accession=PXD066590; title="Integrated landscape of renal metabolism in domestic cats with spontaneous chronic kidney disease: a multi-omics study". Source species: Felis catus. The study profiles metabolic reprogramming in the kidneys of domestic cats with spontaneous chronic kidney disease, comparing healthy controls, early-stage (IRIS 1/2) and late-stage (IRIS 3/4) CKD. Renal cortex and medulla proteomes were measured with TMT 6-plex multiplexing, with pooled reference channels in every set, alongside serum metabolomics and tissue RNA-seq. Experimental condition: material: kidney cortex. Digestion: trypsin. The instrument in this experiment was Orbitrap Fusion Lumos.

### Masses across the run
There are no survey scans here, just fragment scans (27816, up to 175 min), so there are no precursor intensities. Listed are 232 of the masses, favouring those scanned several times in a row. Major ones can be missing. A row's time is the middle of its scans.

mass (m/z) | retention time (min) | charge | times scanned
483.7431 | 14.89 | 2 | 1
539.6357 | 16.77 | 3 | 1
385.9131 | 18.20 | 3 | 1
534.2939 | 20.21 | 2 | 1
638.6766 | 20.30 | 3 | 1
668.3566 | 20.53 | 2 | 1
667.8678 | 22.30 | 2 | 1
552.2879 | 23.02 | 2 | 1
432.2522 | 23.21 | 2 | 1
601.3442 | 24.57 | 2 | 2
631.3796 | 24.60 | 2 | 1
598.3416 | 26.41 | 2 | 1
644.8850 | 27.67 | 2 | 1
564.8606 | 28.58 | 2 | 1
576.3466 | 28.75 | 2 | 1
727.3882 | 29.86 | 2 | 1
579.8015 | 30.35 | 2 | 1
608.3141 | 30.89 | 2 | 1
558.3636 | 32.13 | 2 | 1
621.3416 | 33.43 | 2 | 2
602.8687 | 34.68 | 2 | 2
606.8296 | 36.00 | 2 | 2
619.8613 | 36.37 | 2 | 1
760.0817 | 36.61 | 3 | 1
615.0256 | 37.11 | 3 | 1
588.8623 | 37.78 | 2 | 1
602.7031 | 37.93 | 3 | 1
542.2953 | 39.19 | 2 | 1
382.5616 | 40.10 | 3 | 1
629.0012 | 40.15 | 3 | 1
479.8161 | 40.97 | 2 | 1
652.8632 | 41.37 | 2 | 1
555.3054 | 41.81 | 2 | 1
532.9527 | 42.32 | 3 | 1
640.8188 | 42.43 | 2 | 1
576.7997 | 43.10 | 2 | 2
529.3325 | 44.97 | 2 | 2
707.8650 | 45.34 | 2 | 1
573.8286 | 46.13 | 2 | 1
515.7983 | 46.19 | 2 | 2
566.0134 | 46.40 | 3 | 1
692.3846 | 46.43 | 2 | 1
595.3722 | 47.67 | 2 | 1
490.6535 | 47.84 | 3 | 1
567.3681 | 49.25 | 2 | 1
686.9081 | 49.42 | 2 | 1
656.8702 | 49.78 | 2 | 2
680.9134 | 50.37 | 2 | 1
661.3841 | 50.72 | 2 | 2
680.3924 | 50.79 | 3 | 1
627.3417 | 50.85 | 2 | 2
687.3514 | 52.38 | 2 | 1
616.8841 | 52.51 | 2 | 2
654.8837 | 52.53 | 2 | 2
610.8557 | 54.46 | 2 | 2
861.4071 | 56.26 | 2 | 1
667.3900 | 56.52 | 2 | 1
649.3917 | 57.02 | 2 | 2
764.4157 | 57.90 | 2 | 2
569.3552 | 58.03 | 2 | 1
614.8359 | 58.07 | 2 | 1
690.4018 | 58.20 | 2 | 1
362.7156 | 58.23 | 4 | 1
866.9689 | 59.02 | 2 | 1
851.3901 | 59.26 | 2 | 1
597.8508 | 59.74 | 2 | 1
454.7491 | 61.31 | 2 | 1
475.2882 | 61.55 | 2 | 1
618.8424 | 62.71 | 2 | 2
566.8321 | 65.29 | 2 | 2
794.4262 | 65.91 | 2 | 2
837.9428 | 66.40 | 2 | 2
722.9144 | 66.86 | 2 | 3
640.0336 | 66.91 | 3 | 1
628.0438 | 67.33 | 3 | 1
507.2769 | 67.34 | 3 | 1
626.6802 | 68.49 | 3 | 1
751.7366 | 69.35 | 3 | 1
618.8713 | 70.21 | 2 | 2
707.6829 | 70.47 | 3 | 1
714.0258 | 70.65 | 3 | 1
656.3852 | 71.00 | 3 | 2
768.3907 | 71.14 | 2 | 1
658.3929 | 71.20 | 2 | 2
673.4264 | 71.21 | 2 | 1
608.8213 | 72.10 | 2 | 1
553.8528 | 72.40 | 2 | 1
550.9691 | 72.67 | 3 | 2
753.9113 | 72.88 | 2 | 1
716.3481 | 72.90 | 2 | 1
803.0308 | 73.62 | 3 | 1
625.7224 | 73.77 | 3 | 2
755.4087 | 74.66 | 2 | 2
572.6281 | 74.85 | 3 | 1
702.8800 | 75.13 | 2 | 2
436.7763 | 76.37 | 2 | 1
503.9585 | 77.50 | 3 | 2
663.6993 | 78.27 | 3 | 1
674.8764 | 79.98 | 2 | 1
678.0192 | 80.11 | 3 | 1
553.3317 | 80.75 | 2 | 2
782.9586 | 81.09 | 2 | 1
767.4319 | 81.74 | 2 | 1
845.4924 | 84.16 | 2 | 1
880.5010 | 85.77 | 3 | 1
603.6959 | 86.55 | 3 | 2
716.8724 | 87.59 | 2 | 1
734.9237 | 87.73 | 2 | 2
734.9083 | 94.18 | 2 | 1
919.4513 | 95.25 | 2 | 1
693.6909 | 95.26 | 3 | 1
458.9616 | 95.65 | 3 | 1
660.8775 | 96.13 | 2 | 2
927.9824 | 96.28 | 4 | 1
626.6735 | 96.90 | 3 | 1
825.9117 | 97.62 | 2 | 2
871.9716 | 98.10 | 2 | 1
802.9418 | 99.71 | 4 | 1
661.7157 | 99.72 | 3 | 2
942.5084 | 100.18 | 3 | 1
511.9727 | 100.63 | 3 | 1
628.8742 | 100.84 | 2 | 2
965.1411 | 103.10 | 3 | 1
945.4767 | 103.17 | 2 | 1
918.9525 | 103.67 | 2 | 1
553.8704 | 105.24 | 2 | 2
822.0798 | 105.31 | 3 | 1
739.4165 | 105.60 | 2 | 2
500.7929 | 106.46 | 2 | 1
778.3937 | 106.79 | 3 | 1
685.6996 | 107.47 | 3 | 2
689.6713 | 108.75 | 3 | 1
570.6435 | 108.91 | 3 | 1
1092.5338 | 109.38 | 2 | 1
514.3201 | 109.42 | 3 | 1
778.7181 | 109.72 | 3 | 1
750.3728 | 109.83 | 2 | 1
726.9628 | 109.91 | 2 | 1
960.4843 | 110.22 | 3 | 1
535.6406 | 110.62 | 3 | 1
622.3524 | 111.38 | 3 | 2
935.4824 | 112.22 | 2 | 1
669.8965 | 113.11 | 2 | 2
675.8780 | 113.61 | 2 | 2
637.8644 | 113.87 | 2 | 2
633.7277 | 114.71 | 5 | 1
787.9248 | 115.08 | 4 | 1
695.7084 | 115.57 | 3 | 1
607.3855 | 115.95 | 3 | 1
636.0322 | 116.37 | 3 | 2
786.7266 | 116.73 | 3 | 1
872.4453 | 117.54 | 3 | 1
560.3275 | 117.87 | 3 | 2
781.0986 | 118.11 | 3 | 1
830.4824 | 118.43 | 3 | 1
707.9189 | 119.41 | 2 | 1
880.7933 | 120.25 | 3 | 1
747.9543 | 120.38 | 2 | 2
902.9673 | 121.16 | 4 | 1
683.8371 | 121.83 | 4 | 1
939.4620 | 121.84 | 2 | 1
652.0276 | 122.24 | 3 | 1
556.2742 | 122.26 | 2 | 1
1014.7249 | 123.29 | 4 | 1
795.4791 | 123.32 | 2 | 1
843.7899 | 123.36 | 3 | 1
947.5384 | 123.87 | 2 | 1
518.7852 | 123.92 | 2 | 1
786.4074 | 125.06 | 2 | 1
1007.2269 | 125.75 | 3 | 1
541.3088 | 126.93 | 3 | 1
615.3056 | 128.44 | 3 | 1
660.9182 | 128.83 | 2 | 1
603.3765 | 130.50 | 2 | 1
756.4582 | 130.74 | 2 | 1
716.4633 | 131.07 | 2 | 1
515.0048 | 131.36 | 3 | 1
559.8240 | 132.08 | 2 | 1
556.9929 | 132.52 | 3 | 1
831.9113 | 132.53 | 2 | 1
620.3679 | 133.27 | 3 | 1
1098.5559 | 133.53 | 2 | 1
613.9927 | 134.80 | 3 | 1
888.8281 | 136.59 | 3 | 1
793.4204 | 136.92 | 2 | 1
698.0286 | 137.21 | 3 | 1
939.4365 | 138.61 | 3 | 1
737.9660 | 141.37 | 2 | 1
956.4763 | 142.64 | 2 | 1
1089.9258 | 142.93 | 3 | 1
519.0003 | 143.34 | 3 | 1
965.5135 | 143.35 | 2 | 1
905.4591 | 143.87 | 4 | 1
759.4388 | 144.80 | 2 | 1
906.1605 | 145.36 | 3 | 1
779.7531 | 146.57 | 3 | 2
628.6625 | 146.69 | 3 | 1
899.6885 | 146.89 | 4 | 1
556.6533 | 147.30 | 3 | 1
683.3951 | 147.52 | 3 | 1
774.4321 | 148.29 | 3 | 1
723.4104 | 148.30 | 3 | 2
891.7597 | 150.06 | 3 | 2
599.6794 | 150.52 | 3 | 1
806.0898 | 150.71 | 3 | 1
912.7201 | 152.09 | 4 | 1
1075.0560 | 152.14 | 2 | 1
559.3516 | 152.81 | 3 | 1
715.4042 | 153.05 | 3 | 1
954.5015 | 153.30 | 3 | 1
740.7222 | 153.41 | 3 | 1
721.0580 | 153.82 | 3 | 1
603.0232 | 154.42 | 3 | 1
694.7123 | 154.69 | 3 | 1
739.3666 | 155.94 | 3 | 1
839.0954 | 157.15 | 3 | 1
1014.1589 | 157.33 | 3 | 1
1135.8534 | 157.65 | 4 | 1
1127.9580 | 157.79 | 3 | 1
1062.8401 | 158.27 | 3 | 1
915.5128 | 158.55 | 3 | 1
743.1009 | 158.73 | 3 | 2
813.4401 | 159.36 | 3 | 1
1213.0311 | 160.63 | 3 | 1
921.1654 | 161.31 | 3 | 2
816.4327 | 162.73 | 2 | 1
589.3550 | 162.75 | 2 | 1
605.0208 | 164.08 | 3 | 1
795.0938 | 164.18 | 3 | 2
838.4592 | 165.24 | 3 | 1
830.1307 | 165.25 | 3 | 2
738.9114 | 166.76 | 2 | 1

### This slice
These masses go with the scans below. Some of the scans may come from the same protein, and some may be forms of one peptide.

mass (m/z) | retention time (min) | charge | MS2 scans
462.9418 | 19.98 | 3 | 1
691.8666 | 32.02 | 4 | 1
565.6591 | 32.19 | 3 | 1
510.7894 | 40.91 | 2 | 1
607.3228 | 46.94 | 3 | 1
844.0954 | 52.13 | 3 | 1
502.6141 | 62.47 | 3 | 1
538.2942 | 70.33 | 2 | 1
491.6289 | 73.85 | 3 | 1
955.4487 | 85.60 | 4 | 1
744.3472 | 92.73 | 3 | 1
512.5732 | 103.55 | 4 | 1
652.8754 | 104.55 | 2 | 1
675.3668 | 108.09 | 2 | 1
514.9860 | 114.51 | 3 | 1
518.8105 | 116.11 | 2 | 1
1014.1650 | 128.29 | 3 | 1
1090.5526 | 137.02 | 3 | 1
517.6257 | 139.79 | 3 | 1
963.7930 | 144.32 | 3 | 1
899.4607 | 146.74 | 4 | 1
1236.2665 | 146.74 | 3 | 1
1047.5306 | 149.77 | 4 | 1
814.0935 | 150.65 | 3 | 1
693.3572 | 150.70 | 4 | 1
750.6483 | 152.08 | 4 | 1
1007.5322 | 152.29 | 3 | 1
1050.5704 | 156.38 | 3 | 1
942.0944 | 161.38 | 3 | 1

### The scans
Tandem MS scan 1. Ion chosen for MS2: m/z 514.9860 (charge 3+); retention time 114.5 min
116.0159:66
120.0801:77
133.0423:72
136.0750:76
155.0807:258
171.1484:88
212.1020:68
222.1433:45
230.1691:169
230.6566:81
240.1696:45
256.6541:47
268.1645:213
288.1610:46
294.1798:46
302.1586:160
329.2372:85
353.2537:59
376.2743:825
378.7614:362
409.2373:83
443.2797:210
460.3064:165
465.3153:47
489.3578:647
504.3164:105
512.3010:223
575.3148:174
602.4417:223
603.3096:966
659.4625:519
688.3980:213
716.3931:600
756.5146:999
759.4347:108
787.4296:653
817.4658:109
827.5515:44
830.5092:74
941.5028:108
Matched peaks: 376.2743 [y1], 489.3578 [y2], 602.4417 [y3], 659.4625 [y4], 756.5146 [y5], 378.7614 [y5^2], 827.5515 [y6], 329.2372 [b1], 443.2797 [b2], 603.3096 [b3], 716.3931 [b4], 787.4296 [b5], 941.5028 [b7], 575.3148 [a3], 688.3980 [a4], 759.4347 [a5], 155.0807 [PG internal], 268.1645 [PGL internal], 133.0423 [imm C(cam)], 230.1691 [intact tag]
Best hit: (+229.16)-VNC(+57.02)LAPGLIK(+229.16)
Confidence: 99%

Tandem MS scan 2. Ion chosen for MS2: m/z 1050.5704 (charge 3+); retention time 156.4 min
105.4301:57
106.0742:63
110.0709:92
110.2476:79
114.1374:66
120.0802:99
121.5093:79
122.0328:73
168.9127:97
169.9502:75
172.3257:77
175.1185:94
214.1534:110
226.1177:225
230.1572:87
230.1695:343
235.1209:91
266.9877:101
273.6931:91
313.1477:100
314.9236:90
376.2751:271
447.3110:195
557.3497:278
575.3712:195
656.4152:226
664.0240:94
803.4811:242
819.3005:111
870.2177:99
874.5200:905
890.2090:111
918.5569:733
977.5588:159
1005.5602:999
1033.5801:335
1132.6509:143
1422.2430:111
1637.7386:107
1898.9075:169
Matched peaks: 376.2751 [y1], 447.3110 [y2], 575.3712 [y3], 918.5569 [y6], 1033.5801 [y7], 1132.6509 [y8], 557.3497 [b3], 656.4152 [b4], 803.4811 [b5], 874.5200 [b6], 1005.5602 [b7], 977.5588 [a7], 226.1177 [PQ internal], 313.1477 [PQS internal], 120.0802 [imm F], 230.1695 [intact tag]
Best hit: (+229.16)-VIDVFAMPQSGTGVSVEAVDPVFQAK(+229.16)
Confidence: 90%

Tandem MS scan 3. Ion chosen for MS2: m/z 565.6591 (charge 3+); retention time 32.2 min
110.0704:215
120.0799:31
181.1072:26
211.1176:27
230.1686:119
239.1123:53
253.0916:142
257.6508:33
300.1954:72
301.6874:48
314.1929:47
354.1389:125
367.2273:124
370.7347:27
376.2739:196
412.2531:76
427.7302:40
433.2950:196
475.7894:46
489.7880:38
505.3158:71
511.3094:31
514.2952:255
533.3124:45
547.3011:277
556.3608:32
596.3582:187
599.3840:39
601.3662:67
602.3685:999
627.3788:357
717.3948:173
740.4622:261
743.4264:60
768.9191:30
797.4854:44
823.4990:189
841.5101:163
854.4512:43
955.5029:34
Matched peaks: 376.2739 [y1], 505.3158 [y2], 602.3685 [y3], 301.6874 [y3^2], 717.3948 [y4], 854.4512 [y5], 427.7302 [y5^2], 955.5029 [y6], 367.2273 [b1], 514.2952 [b2], 257.6508 [b2^2], 627.3788 [b3], 314.1929 [b3^2], 740.4622 [b4], 370.7347 [b4^2], 841.5101 [b5], 489.7880 [b6^2], 547.3011 [b7^2], 823.4990 [b5-H2O], 412.2531 [b5-H2O^2], 599.3840 [a3], 211.1176 [TH-CO internal], 239.1123 [TH internal], 253.0916 [HD internal], 354.1389 [THD internal], 110.0704 [imm H], 120.0799 [imm F], 230.1686 [intact tag]
Best hit: (+229.16)-HFIITHDPEK(+229.16)
Confidence: 99%

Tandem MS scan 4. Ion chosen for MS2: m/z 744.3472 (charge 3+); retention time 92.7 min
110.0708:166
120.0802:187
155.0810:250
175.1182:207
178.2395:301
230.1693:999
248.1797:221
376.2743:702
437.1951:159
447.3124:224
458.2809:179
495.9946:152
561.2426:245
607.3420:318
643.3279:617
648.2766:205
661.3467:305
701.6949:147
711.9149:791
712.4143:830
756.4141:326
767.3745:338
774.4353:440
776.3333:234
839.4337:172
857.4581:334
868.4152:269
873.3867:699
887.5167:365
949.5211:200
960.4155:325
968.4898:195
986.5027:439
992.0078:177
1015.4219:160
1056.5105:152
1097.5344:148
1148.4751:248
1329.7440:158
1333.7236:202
Matched peaks: 175.1182 [y1], 561.2426 [y4], 648.2766 [y5], 776.3333 [y6], 873.3867 [y7], 437.1951 [y7^2], 960.4155 [y8], 1148.4751 [y10], 643.3279 [b3], 756.4141 [b4], 857.4581 [b5], 986.5027 [b6], 968.4898 [b6-H2O], 230.1693 [intact tag]
Best hit: (+229.16)-YSYLTEPGMSPQSPC(+57.02)ER
Confidence: 99%

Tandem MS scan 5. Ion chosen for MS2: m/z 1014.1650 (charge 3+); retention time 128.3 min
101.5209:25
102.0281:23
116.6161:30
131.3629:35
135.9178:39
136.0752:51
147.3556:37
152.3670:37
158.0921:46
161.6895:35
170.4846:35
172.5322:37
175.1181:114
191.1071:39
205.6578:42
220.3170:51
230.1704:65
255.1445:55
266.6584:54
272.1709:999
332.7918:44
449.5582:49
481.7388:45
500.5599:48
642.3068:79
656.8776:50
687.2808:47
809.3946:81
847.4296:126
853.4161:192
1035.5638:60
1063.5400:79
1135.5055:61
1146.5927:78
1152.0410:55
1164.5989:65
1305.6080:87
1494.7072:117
Matched peaks: 175.1181 [y1], 272.1709 [y2], 847.4296 [y7], 1135.5055 [y9], 1305.6080 [y11], 853.4161 [b7], 1063.5400 [b9], 1164.5989 [b10], 1494.7072 [b13], 158.0921 [y1-NH3], 255.1445 [y2-NH3], 1146.5927 [b10-H2O], 1035.5638 [a9], 642.3068 [PLTNTD internal], 136.0752 [imm Y]
Best hit: VYADRFTPLTNTDVAAGLC(+57.02)QPYLSDPR
Confidence: 90%

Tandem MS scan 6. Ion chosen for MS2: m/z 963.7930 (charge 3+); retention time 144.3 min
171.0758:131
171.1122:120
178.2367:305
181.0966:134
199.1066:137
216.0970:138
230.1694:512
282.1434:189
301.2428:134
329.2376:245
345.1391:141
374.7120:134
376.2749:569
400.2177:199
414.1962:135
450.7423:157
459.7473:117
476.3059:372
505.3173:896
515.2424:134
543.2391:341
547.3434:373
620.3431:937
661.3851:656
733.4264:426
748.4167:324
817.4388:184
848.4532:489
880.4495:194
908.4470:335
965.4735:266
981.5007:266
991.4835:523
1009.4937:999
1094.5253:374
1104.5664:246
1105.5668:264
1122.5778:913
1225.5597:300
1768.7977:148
Matched peaks: 376.2749 [y1], 505.3173 [y2], 620.3431 [y3], 733.4264 [y4], 848.4532 [y5], 1094.5253 [y7], 1225.5597 [y8], 329.2376 [b1], 476.3059 [b2], 547.3434 [b3], 661.3851 [b4], 748.4167 [b5], 908.4470 [b6], 1009.4937 [b7], 1122.5778 [b8], 1104.5664 [b8-H2O], 301.2428 [a1], 880.4495 [a6], 981.5007 [a7], 171.1122 [PT-CO internal], 181.0966 [PT-H2O internal], 199.1066 [PT internal], 216.0970 [TN internal], 345.1391 [TNE internal], 414.1962 [PTTN internal], 543.2391 [PTTNE internal], 230.1694 [intact tag], 1105.5668 [b8-H2O isotope]
Best hit: (+229.16)-VFANSC(+57.02)TLPTTNEMMDDIDEK(+229.16)
Confidence: 99%

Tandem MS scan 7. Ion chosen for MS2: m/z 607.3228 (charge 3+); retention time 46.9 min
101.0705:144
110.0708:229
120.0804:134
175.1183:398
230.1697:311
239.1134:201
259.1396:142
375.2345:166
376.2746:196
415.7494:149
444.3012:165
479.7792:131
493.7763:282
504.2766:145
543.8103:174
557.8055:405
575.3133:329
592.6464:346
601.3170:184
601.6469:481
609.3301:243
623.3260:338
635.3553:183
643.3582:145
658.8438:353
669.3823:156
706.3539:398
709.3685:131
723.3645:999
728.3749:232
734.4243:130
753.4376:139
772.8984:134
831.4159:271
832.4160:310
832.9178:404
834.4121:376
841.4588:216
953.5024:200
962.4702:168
Matched peaks: 175.1183 [y1], 375.2345 [y3], 504.2766 [y4], 575.3133 [y5], 706.3539 [y6], 834.4121 [y7], 962.4702 [y8], 493.7763 [b6^2], 557.8055 [b7^2], 623.3260 [b8^2], 658.8438 [b9^2], 723.3645 [b10^2], 772.8984 [b11^2], 259.1396 [y2-NH3], 728.3749 [b4-NH3], 841.4588 [b5-NH3], 601.3170 [p-H2O^3], 601.6469 [p-NH3^3], 101.0705 [imm Q], 230.1697 [intact tag]
Best hit: (+229.16)-ERETLQQMAEVTR
Confidence: 99%

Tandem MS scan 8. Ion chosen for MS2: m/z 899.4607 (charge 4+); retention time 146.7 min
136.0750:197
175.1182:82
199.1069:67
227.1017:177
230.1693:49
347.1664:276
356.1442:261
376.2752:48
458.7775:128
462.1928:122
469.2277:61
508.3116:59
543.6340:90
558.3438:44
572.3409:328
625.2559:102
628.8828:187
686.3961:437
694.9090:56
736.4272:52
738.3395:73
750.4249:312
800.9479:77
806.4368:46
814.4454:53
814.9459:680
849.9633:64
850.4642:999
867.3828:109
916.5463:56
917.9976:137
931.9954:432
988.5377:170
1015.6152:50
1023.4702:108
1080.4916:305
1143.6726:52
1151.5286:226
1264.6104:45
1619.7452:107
Matched peaks: 175.1182 [y1], 347.1664 [y3], 462.1928 [y4], 625.2559 [y5], 738.3395 [y6], 867.3828 [y7], 1023.4702 [y9], 1080.4916 [y10], 1151.5286 [y11], 1264.6104 [y12], 1619.7452 [y15], 916.5463 [b4], 458.7775 [b4^2], 1015.6152 [b5], 508.3116 [b5^2], 1143.6726 [b6], 572.3409 [b6^2], 628.8828 [b7^2], 686.3961 [b8^2], 750.4249 [b9^2], 814.9459 [b10^2], 850.4642 [b11^2], 931.9954 [b12^2], 988.5377 [b13^2], 806.4368 [b10-NH3^2], 199.1069 [PE-CO internal], 227.1017 [PE internal], 356.1442 [PEE internal], 469.2277 [LPEE internal], 136.0750 [imm Y], 230.1693 [intact tag]
Best hit: (+229.16)-K(+229.16)DVDVQIDQEAYLPEEIAGGVEIYN(+0.98)GDR
Confidence: 99%

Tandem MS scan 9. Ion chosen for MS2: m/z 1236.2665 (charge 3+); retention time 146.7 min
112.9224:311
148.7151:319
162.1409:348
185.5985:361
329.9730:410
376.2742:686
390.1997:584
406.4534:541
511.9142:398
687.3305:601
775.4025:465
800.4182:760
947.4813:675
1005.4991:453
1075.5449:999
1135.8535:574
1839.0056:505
Matched peaks: nothing assigned
Best hit: no peptide assigned

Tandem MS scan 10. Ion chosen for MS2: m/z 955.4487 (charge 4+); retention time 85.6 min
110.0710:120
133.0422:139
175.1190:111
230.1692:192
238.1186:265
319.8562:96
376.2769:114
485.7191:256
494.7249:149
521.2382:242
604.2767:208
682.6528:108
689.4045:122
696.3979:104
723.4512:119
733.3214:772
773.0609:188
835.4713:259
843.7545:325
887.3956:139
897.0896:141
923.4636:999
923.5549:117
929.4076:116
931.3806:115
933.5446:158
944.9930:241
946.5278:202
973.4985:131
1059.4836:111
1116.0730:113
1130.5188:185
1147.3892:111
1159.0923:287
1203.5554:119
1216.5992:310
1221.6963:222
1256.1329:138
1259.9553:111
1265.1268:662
Matched peaks: 175.1190 [y1], 835.4713 [y7], 944.9930 [y14^2], 1159.0923 [y18^2], 773.0609 [y18^3], 1216.5992 [y19^2], 1265.1268 [y20^2], 843.7545 [y20^3], 897.0896 [y21^3], 604.2767 [b4], 733.3214 [b5], 887.3956 [b7], 1059.4836 [b9], 1130.5188 [b10], 1256.1329 [y20-H2O^2], 110.0710 [imm H], 133.0422 [imm C(cam)], 230.1692 [intact tag]
Best hit: (+229.16)-DGSDEPGTAAC(+57.02)PN(+0.98)GSFHC(+57.02)TNTGYK(+229.16)PLYISSR
Confidence: 85%

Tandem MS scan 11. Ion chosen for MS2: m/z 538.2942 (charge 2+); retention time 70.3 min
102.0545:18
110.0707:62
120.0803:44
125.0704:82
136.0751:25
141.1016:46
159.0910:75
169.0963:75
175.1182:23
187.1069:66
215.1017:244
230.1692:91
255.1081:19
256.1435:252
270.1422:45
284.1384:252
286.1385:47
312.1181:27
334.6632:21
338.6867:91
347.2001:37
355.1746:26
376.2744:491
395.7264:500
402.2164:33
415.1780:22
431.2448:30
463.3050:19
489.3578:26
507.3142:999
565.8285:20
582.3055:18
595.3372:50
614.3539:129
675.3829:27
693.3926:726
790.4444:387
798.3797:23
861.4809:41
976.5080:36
Matched peaks: 376.2744 [y1], 507.3142 [y2], 693.3926 [y3], 790.4444 [y4], 395.7264 [y4^2], 861.4809 [y5], 431.2448 [y5^2], 976.5080 [y6], 215.1017 [b2], 286.1385 [b3], 675.3829 [y3-H2O], 187.1069 [a2], 141.1016 [AP-CO internal], 169.0963 [AP internal], 256.1435 [PW-CO internal], 284.1384 [PW internal], 355.1746 [APW internal], 415.1780 [PWM internal], 159.0910 [imm W], 230.1692 [intact tag]
Best hit: VDAPWMK(+229.16)
Confidence: 99%

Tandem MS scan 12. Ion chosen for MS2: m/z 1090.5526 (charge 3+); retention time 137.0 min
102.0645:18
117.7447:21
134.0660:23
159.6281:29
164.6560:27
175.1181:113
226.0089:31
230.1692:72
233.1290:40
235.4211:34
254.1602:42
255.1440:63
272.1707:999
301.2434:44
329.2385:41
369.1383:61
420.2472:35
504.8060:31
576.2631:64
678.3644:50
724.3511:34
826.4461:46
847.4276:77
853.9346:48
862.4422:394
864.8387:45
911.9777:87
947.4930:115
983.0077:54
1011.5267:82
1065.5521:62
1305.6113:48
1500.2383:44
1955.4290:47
Relative to scan 5, this peptide measures about 229.16 Da heavier. Shared peaks include that scan's y1, y2, y7 and y11.
Matched peaks: 175.1181 [y1], 272.1707 [y2], 847.4276 [y7], 1305.6113 [y11], 724.3511 [y13^2], 329.2385 [b1], 678.3644 [b4], 862.4422 [b13^2], 911.9777 [b14^2], 947.4930 [b15^2], 983.0077 [b16^2], 1011.5267 [b17^2], 254.1602 [y2-H2O], 255.1440 [y2-NH3], 1065.5521 [b7-NH3], 853.9346 [b13-NH3^2], 301.2434 [a1], 576.2631 [PYLSD internal], 230.1692 [intact tag]
Best hit: (+229.16)-VYADRFTPLTNTDVAAGLC(+57.02)QPYLSDPR
Confidence: 90%

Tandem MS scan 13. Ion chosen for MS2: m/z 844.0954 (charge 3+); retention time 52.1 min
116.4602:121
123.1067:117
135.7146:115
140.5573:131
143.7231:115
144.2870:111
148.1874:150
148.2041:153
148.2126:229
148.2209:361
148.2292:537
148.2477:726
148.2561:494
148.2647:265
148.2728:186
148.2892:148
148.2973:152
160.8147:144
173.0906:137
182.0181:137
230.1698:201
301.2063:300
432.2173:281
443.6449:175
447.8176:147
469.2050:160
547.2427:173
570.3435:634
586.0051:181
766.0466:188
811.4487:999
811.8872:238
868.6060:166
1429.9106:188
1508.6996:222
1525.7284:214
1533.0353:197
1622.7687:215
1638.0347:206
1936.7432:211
Matched peaks: 432.2173 [y4], 547.2427 [y5], 1525.7284 [y14], 1622.7687 [y15], 811.8872 [y15^2], 301.2063 [b1], 570.3435 [b4], 811.4487 [b7], 1508.6996 [y14-NH3], 230.1698 [intact tag]
Best hit: (+229.16)-APATPSGPPPTSDQLTHVDAEGR
Confidence: 90%

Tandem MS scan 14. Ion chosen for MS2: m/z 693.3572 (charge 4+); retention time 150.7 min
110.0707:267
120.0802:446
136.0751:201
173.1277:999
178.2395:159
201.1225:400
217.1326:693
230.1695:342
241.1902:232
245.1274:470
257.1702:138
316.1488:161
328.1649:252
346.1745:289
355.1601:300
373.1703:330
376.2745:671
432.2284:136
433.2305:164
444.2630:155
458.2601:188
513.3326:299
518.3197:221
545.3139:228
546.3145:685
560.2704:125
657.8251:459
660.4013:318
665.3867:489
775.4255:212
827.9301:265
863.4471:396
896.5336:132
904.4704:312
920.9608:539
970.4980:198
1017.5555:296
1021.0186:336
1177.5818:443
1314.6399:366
Matched peaks: 376.2745 [y1], 513.3326 [y2], 257.1702 [y2^2], 660.4013 [y3], 775.4255 [y4], 904.4704 [y5], 1017.5555 [y6], 1177.5818 [y7], 1314.6399 [y8], 657.8251 [y8^2], 827.9301 [y12^2], 863.4471 [y13^2], 920.9608 [y14^2], 970.4980 [y15^2], 1021.0186 [y16^2], 201.1225 [b2], 316.1488 [b3], 373.1703 [b4], 355.1601 [b4-H2O], 173.1277 [a2], 217.1326 [PF-CO internal], 245.1274 [PF internal], 328.1649 [PFT-H2O internal], 346.1745 [PFT internal], 560.2704 [PFTVD internal], 110.0707 [imm H], 120.0802 [imm F], 230.1695 [intact tag]
Best hit: SLDGIPFTVDAGGLIHC(+57.02)IEDFHK(+229.16)
Confidence: 99%

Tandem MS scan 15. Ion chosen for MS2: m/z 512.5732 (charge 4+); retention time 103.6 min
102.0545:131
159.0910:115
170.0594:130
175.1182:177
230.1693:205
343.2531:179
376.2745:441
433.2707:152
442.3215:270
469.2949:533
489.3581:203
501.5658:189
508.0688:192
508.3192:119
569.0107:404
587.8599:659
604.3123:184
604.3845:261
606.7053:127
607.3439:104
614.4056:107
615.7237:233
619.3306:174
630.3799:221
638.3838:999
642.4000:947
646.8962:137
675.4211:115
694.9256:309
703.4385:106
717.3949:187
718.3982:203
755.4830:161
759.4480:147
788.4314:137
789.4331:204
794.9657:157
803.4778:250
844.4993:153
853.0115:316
Matched peaks: 175.1182 [y1], 433.2707 [y7^2], 646.8962 [y11^2], 703.4385 [y12^2], 469.2949 [y12^3], 803.4778 [y14^2], 853.0115 [y15^2], 569.0107 [y15^3], 343.2531 [b1], 442.3215 [b2], 642.4000 [b4], 755.4830 [b5], 587.8599 [y10-NH3^2], 638.3838 [y11-NH3^2], 694.9256 [y12-NH3^2], 759.4480 [y13-NH3^2], 794.9657 [y14-NH3^2], 844.4993 [y15-NH3^2], 614.4056 [a4], 508.0688 [p-H2O^4], 508.3192 [p-NH3^4], 102.0545 [imm E], 230.1693 [intact tag]
Best hit: (+229.16)-IVAELTGLRPVRPQIR
Confidence: 90%

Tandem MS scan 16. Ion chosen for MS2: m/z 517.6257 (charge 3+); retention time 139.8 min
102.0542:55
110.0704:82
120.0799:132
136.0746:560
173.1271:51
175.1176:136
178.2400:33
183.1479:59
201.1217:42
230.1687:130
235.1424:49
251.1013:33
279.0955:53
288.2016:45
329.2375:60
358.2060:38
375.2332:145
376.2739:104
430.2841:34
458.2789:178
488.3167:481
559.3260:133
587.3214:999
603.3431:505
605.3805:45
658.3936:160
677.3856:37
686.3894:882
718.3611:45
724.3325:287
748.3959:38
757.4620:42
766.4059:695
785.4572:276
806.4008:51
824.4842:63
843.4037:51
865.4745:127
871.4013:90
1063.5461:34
Matched peaks: 175.1176 [y1], 288.2016 [y2], 375.2332 [y3], 488.3167 [y4], 603.3431 [y5], 766.4059 [y6], 865.4745 [y7], 329.2375 [b1], 458.2789 [b2], 587.3214 [b3], 686.3894 [b4], 785.4572 [b5], 1063.5461 [b7], 358.2060 [y3-NH3], 748.3959 [y6-H2O], 430.2841 [a2], 559.3260 [a3], 658.3936 [a4], 757.4620 [a5], 173.1271 [LS-CO internal], 201.1217 [LS internal], 251.1013 [YD-CO internal], 279.0955 [YD internal], 102.0542 [imm E], 136.0746 [imm Y], 230.1687 [intact tag]
Best hit: (+229.16)-VEEVVYDLSIR
Confidence: 99%

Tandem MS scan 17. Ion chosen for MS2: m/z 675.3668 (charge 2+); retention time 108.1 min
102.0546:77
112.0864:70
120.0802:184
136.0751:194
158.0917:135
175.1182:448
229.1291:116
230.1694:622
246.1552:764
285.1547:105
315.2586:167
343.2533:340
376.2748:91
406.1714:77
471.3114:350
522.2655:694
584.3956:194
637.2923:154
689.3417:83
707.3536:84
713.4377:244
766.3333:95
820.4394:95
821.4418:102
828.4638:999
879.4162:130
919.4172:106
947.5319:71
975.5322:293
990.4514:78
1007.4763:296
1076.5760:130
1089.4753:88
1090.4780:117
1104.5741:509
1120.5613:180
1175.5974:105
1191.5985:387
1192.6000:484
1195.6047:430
Matched peaks: 175.1182 [y1], 246.1552 [y2], 522.2655 [y4], 637.2923 [y5], 766.3333 [y6], 879.4162 [y7], 1007.4763 [y8], 343.2533 [b1], 471.3114 [b2], 584.3956 [b3], 713.4377 [b4], 828.4638 [b5], 975.5322 [b6], 1104.5741 [b7], 158.0917 [y1-NH3], 229.1291 [y2-NH3], 990.4514 [y8-NH3], 315.2586 [a1], 947.5319 [a6], 1076.5760 [a7], 102.0546 [imm E], 112.0864 [imm R-NH3], 120.0802 [imm F], 230.1694 [intact tag]
Best hit: (+229.16)-LQIEDFEAR
Confidence: 99%

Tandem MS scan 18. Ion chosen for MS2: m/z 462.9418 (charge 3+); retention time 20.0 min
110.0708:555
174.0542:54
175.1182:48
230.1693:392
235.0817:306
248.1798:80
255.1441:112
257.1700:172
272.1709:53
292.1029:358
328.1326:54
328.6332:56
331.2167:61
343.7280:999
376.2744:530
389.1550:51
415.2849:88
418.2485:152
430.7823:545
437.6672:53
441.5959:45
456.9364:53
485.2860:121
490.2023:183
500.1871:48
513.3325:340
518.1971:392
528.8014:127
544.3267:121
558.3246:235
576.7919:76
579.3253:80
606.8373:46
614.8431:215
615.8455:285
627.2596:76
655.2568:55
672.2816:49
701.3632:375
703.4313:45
Matched peaks: 175.1182 [y1], 272.1709 [y2], 343.7280 [y4^2], 485.2860 [y7^2], 528.8014 [y8^2], 331.2167 [b1], 418.2485 [b2], 701.3632 [b5], 558.3246 [b7^2], 255.1441 [y2-NH3], 456.9364 [p-H2O^3], 230.1693 [intact tag]
Best hit: (+229.16)-TSPADGK(+229.16)PR
Confidence: 99%

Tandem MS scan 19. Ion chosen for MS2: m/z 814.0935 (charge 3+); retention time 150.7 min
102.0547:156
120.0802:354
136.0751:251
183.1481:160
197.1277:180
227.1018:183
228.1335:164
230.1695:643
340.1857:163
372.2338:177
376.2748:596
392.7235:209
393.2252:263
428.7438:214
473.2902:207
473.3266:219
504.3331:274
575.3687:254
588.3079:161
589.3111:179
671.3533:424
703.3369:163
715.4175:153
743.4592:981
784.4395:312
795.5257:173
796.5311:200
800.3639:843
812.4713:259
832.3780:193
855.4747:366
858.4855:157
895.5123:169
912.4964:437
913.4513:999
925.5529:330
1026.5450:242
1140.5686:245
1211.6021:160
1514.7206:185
Matched peaks: 376.2748 [y1], 504.3331 [y2], 575.3687 [y3], 743.4592 [y5], 372.2338 [y5^2], 858.4855 [y6], 800.3639 [b4], 913.4513 [b5], 1140.5686 [b7], 1211.6021 [b8], 228.1335 [IN internal], 102.0547 [imm E], 136.0751 [imm Y], 230.1695 [intact tag]
Best hit: (+229.16)-YYDEIINALEEDPAAQK(+229.16)
Confidence: 99%

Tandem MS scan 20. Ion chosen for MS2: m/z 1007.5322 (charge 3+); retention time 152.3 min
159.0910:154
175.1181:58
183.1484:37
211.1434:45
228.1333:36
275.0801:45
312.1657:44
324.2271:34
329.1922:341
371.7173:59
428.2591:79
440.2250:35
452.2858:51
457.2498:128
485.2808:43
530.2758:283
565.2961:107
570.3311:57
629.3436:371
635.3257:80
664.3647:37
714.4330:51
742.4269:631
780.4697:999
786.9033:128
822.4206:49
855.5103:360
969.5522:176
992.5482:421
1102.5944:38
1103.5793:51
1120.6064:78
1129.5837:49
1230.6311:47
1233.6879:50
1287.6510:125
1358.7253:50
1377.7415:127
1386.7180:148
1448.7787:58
Matched peaks: 175.1181 [y1], 329.1922 [y3], 457.2498 [y4], 570.3311 [y5], 780.4697 [y7], 992.5482 [y9], 1120.6064 [y10], 1233.6879 [y11], 1377.7415 [y13], 1448.7787 [y14], 530.2758 [b4], 629.3436 [b5], 742.4269 [b6], 855.5103 [b7], 969.5522 [b8], 1129.5837 [b9], 1230.6311 [b10], 1287.6510 [b11], 1386.7180 [b12], 312.1657 [y3-NH3], 440.2250 [y4-NH3], 1102.5944 [y10-H2O], 1103.5793 [y10-NH3], 714.4330 [a6], 1358.7253 [a12], 183.1484 [PL-CO internal], 211.1434 [PL internal], 228.1333 [IN internal], 275.0801 [NC(+57.02) internal], 324.2271 [PLL internal], 452.2858 [PLLQ internal], 664.3647 [PDPLLQ internal], 159.0910 [imm W]
Best hit: (+229.16)-GGADVIINC(+57.02)TGVWAGSLQPDPLLQPGR
Confidence: 99%

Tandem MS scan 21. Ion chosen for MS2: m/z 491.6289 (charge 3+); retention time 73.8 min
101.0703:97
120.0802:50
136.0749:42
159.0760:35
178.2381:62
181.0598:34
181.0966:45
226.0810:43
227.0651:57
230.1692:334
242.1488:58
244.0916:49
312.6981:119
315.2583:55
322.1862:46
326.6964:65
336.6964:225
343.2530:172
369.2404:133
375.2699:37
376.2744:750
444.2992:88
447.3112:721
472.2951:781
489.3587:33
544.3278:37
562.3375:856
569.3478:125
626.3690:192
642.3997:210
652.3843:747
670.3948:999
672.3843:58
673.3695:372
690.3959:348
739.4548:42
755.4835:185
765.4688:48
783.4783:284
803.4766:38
Matched peaks: 376.2744 [y1], 447.3112 [y2], 562.3375 [y3], 690.3959 [y4], 803.4766 [y5], 343.2530 [b1], 472.2951 [b2], 569.3478 [b3], 670.3948 [b4], 783.4783 [b5], 544.3278 [y3-H2O], 672.3843 [y4-H2O], 673.3695 [y4-NH3], 336.6964 [y4-H2O^2], 652.3843 [b4-H2O], 765.4688 [b5-H2O], 315.2583 [a1], 444.2992 [a2], 642.3997 [a4], 755.4835 [a5], 242.1488 [LQ internal], 244.0916 [QD internal], 101.0703 [imm Q], 230.1692 [intact tag]
Best hit: (+229.16)-LEPTLQDAK(+229.16)
Confidence: 99%

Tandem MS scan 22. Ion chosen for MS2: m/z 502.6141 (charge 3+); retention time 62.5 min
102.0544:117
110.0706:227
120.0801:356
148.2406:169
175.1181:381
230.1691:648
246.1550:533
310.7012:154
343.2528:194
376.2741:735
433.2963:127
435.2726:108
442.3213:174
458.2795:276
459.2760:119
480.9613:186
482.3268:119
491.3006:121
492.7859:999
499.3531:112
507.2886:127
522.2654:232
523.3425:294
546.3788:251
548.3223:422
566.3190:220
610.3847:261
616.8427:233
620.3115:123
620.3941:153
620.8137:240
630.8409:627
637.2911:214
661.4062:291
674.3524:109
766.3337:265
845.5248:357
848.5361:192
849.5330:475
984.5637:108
Against scan 17, this peptide measures about 156.10 Da heavier. Shared peaks include that scan's y1, y2, y4, y5 and y6. Shifted by that mass: scan 17's b1 to 499.3531 (b2 here), b5 to 984.5637 (b6 here).
Matched peaks: 175.1181 [y1], 246.1550 [y2], 522.2654 [y4], 637.2911 [y5], 766.3337 [y6], 499.3531 [b2], 435.2726 [b5^2], 984.5637 [b6], 492.7859 [b6^2], 566.3190 [b7^2], 630.8409 [b8^2], 482.3268 [b2-NH3], 610.3847 [b3-NH3], 102.0544 [imm E], 120.0801 [imm F], 230.1691 [intact tag]
Best hit: (+229.16)-RLQIEDFEAR
Confidence: 95%

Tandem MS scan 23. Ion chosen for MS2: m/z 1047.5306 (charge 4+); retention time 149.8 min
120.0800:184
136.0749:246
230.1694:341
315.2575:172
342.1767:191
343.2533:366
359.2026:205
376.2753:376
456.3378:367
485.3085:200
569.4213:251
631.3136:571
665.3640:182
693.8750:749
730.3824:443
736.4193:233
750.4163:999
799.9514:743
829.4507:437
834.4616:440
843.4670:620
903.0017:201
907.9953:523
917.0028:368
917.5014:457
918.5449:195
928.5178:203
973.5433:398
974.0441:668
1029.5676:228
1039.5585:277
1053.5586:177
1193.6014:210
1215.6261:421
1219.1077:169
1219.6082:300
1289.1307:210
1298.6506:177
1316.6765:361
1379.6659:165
Matched peaks: 359.2026 [y3], 631.3136 [y7], 730.3824 [y8], 829.4507 [y9], 928.5178 [y10], 1029.5676 [y11], 1215.6261 [y13], 1316.6765 [y14], 343.2533 [b1], 485.3085 [b5^2], 665.3640 [b8^2], 693.8750 [b9^2], 750.4163 [b10^2], 799.9514 [b11^2], 843.4670 [b12^2], 917.0028 [b13^2], 973.5433 [b14^2], 1053.5586 [b15^2], 1219.1077 [b18^2], 1379.6659 [b21^2], 342.1767 [y3-NH3], 834.4616 [b12-H2O^2], 907.9953 [b13-H2O^2], 1289.1307 [b20-H2O^2], 315.2575 [a1], 120.0800 [imm F], 136.0749 [imm Y], 230.1694 [intact tag], 917.5014 [b13^2 isotope], 974.0441 [b14^2 isotope], 1219.6082 [b18^2 isotope]
Best hit: (+229.16)-IGK(+229.16)PDEC(+57.02)AGIVSFLC(+57.02)SEDASYITGETVVVGGGTPSR
Confidence: 99%

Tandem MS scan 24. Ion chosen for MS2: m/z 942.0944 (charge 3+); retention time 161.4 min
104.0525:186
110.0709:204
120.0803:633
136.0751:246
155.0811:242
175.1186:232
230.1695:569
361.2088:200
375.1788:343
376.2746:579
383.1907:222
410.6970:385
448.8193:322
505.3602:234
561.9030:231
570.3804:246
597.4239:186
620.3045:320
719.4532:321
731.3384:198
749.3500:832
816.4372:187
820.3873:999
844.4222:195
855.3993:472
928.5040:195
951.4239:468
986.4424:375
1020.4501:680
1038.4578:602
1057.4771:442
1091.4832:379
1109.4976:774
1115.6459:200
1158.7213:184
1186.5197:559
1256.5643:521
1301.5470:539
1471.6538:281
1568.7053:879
Matched peaks: 175.1186 [y1], 855.3993 [y7], 986.4424 [y8], 1057.4771 [y9], 1186.5197 [y10], 1301.5470 [y11], 1471.6538 [y13], 1568.7053 [y14], 361.2088 [b1], 620.3045 [b3], 749.3500 [b4], 820.3873 [b5], 951.4239 [b6], 1038.4578 [b7], 1109.4976 [b8], 1256.5643 [b9], 731.3384 [b4-H2O], 1020.4501 [b7-H2O], 1091.4832 [b8-H2O], 155.0811 [PG internal], 383.1907 [PGID internal], 104.0525 [imm M], 120.0803 [imm F], 136.0751 [imm Y], 230.1695 [intact tag]
Best hit: (+229.16)-MMQEAMSAFPGIDEAMSYAEVMR
Confidence: 99%

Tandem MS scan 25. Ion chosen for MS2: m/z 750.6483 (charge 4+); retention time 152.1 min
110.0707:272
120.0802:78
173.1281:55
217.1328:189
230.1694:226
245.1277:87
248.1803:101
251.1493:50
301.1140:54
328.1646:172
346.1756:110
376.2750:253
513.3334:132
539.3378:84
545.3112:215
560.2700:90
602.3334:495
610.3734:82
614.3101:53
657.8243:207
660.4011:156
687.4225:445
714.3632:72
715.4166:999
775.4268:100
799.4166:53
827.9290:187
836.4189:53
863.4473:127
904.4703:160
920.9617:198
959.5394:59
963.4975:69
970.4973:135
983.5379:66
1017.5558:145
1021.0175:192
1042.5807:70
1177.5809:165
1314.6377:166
Against scan 14, the neutral mass is about 229.16 Da heavier. The peaks in common include that scan's y7, y8, y8^2, y12^2, y13^2, y14^2, y15^2 and y16^2. Shifted by that mass: scan 14's b3 to 545.3112, b4 to 602.3334.
Matched peaks: 376.2750 [y1], 513.3334 [y2], 660.4011 [y3], 775.4268 [y4], 904.4703 [y5], 1017.5558 [y6], 1177.5809 [y7], 1314.6377 [y8], 657.8243 [y8^2], 714.3632 [y9^2], 799.4166 [y11^2], 827.9290 [y12^2], 863.4473 [y13^2], 920.9617 [y14^2], 614.3101 [y14^3], 970.4973 [y15^2], 1021.0175 [y16^2], 545.3112 [b3], 602.3334 [b4], 715.4166 [b5], 959.5394 [b7], 1042.5807 [b8-H2O], 687.4225 [a5], 217.1328 [PF-CO internal], 245.1277 [PF internal], 251.1493 [IH internal], 301.1140 [DAGG internal], 328.1646 [PFT-H2O internal], 346.1756 [PFT internal], 560.2700 [PFTVD internal], 110.0707 [imm H], 120.0802 [imm F], 230.1694 [intact tag]
Best hit: (+229.16)-SLDGIPFTVDAGGLIHC(+57.02)IEDFHK(+229.16)
Confidence: 99%

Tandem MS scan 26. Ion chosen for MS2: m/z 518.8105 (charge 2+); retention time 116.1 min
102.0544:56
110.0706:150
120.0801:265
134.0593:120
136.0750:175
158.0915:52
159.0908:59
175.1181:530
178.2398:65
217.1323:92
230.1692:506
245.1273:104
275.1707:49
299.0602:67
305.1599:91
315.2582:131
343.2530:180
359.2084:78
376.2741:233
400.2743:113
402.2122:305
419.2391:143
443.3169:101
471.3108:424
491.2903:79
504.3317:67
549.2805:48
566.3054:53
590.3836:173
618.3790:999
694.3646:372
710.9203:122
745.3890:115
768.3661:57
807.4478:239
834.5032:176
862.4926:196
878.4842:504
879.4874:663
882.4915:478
Matched peaks: 175.1181 [y1], 419.2391 [y3], 566.3054 [y4], 694.3646 [y6], 343.2530 [b1], 400.2743 [b2], 471.3108 [b3], 618.3790 [b4], 862.4926 [b6], 158.0915 [y1-NH3], 305.1599 [y2-NH3], 402.2122 [y3-NH3], 549.2805 [y4-NH3], 315.2582 [a1], 443.3169 [a3], 590.3836 [a4], 834.5032 [a6], 217.1323 [FP-CO internal], 245.1273 [FP internal], 120.0801 [imm F], 230.1692 [intact tag]
Best hit: (+229.16)-LGAFPFR
Confidence: 99%

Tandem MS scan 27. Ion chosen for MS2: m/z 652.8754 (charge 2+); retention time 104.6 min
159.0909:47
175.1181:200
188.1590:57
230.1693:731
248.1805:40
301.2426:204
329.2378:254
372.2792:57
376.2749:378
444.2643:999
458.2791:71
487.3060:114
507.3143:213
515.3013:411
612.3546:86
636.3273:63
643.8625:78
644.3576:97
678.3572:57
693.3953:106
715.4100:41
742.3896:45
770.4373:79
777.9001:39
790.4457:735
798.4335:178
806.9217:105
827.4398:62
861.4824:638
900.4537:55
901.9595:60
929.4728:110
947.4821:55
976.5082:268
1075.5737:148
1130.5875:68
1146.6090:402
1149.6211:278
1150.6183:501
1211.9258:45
Relative to scan 11, this peptide measures about 229.16 Da heavier. Shared peaks include scan 11's y1, y2, y3, y4, y5 and y6. Shifted by that mass: scan 11's b2 to 444.2643, b3 to 515.3013.
Matched peaks: 376.2749 [y1], 507.3143 [y2], 693.3953 [y3], 790.4457 [y4], 861.4824 [y5], 976.5082 [y6], 329.2378 [b1], 444.2643 [b2], 515.3013 [b3], 612.3546 [b4], 798.4335 [b5], 929.4728 [b6], 301.2426 [a1], 487.3060 [a3], 770.4373 [a5], 643.8625 [p-H2O^2], 644.3576 [p-NH3^2], 159.0909 [imm W], 230.1693 [intact tag]
Best hit: (+229.16)-VDAPWMK(+229.16)
Confidence: 99%

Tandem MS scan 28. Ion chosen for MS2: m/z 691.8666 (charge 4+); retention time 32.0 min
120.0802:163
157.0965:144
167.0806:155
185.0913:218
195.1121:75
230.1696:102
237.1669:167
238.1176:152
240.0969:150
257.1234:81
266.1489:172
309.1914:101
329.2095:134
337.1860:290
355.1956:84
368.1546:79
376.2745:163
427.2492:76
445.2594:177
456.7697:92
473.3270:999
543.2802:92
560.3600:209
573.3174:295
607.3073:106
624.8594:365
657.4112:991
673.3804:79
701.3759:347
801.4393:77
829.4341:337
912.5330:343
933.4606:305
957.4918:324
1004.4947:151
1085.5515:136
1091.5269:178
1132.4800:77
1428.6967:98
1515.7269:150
Matched peaks: 376.2745 [y1], 473.3270 [y2], 237.1669 [y2^2], 560.3600 [y3], 657.4112 [y4], 329.2095 [y4^2], 355.1956 [PGSL internal], 230.1696 [intact tag]
Best hit: (+229.16)-DHAGEPGSLRAGSGDM(+15.99)LLPPSPK(+229.16) isolated at M+1
Confidence: 45%
Runners-up: (+229.16)-DHAGEP(+15.99)GSLRAGSGDMLLPPSPK(+229.16) isolated at M+1 (15%)

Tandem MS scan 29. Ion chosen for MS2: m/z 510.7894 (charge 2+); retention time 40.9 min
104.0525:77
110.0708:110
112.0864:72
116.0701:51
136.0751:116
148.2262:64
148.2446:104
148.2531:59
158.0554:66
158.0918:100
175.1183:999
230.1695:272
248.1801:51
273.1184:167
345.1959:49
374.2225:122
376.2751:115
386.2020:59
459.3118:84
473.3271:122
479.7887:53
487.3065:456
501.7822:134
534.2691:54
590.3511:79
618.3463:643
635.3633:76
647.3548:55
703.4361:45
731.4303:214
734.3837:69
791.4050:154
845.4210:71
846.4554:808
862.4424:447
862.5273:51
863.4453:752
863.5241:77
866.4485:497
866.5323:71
Matched peaks: 175.1183 [y1], 534.2691 [y4], 647.3548 [y5], 734.3837 [y6], 374.2225 [b2], 487.3065 [b3], 618.3463 [b4], 731.4303 [b5], 846.4554 [b6], 158.0918 [y1-NH3], 273.1184 [y2-NH3], 386.2020 [y3-NH3], 459.3118 [a3], 590.3511 [a4], 703.4361 [a5], 501.7822 [p-H2O^2], 104.0525 [imm M], 112.0864 [imm R-NH3], 230.1695 [intact tag]
Best hit: (+229.16)-GSIMLDR
Confidence: 99%

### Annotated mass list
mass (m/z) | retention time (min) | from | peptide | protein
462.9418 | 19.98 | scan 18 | (+229.16)-TSPADGK(+229.16)PR | ANK3
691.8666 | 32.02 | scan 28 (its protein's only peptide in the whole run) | (+229.16)-DHAGEPGSLRAGSGDM(+15.99)LLPPSPK(+229.16) isolated at M+1 (only a guess) | ARFGEF3, if the peptide is right (rests on one peptide)
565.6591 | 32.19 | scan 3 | (+229.16)-HFIITHDPEK(+229.16) | DAO
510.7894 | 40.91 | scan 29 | (+229.16)-GSIMLDR | SLC4A4
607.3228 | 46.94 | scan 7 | (+229.16)-ERETLQQMAEVTR | PRKCSH
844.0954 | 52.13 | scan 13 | (+229.16)-APATPSGPPPTSDQLTHVDAEGR | MOCS1
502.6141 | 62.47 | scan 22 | (+229.16)-RLQIEDFEAR | NDUFA13
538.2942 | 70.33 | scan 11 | VDAPWMK(+229.16) | DAO
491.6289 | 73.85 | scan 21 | (+229.16)-LEPTLQDAK(+229.16) | DAO
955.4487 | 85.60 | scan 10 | (+229.16)-DGSDEPGTAAC(+57.02)PN(+0.98)GSFHC(+57.02)TNTGYK(+229.16)PLYISSR | PRKCSH
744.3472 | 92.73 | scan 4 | (+229.16)-YSYLTEPGMSPQSPC(+57.02)ER | ANK3
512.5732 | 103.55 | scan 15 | (+229.16)-IVAELTGLRPVRPQIR | DAO
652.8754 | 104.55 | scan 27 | (+229.16)-VDAPWMK(+229.16) | DAO
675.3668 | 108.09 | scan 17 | (+229.16)-LQIEDFEAR | NDUFA13
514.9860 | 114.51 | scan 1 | (+229.16)-VNC(+57.02)LAPGLIK(+229.16) | Dehydrogenase/reductase SDR family member 4 (A0ABI7ZW35)
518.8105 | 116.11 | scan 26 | (+229.16)-LGAFPFR | HOGA1
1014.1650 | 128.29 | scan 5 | VYADRFTPLTNTDVAAGLC(+57.02)QPYLSDPR | DAO
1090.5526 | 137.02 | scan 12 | (+229.16)-VYADRFTPLTNTDVAAGLC(+57.02)QPYLSDPR | DAO
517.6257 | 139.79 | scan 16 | (+229.16)-VEEVVYDLSIR | TSN
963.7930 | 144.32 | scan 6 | (+229.16)-VFANSC(+57.02)TLPTTNEMMDDIDEK(+229.16) | Flavin-containing monooxygenase (A0ABI7WA93)
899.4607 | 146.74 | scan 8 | (+229.16)-K(+229.16)DVDVQIDQEAYLPEEIAGGVEIYN(+0.98)GDR | ATP6V1E1
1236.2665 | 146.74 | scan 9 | no label | -
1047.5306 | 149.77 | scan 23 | (+229.16)-IGK(+229.16)PDEC(+57.02)AGIVSFLC(+57.02)SEDASYITGETVVVGGGTPSR | a variant or close relative of Dehydrogenase/reductase SDR family member 4 (A0ABI7ZW35)
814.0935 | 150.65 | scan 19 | (+229.16)-YYDEIINALEEDPAAQK(+229.16) | UBA7
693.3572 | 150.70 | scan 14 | SLDGIPFTVDAGGLIHC(+57.02)IEDFHK(+229.16) | LPP
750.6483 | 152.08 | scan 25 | (+229.16)-SLDGIPFTVDAGGLIHC(+57.02)IEDFHK(+229.16) | LPP
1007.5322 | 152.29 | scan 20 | (+229.16)-GGADVIINC(+57.02)TGVWAGSLQPDPLLQPGR | DAO
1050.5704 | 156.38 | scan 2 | (+229.16)-VIDVFAMPQSGTGVSVEAVDPVFQAK(+229.16) | PSMD14
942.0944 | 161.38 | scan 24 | (+229.16)-MMQEAMSAFPGIDEAMSYAEVMR | GET3

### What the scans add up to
- Scans 1 and 23: 2 peptides of Dehydrogenase/reductase SDR family member 4 (LOC101098145, A0ABI7ZW35) or of its close relatives.
- Scans 3, 5, 11, 12, 15, 20, 21 and 27: 6 peptides of D-amino-acid oxidase (DAO, A0ABI8ACL7). These scans cover residues 34-60, 173-199, 305-321 and 366-390 of its 447 residues.
- Scans 4 and 18: 2 peptides of Ankyrin 3 (ANK3, A0ABI7YNX8). These scans cover residues 1440-1456 and 1803-1811 of its 1849 residues.
- Scans 7 and 10: 2 peptides of Glucosidase 2 subunit beta (PRKCSH, A0ABI7ZR54). These scans cover residues 59-89 and 122-134 of its 562 residues.
- Scans 17 and 22: 2 peptides of NADH dehydrogenase [ubiquinone] 1 alpha subcomplex subunit 13 (NDUFA13, A0ABI8AER6). These scans cover residues 59-68 of its 118 residues.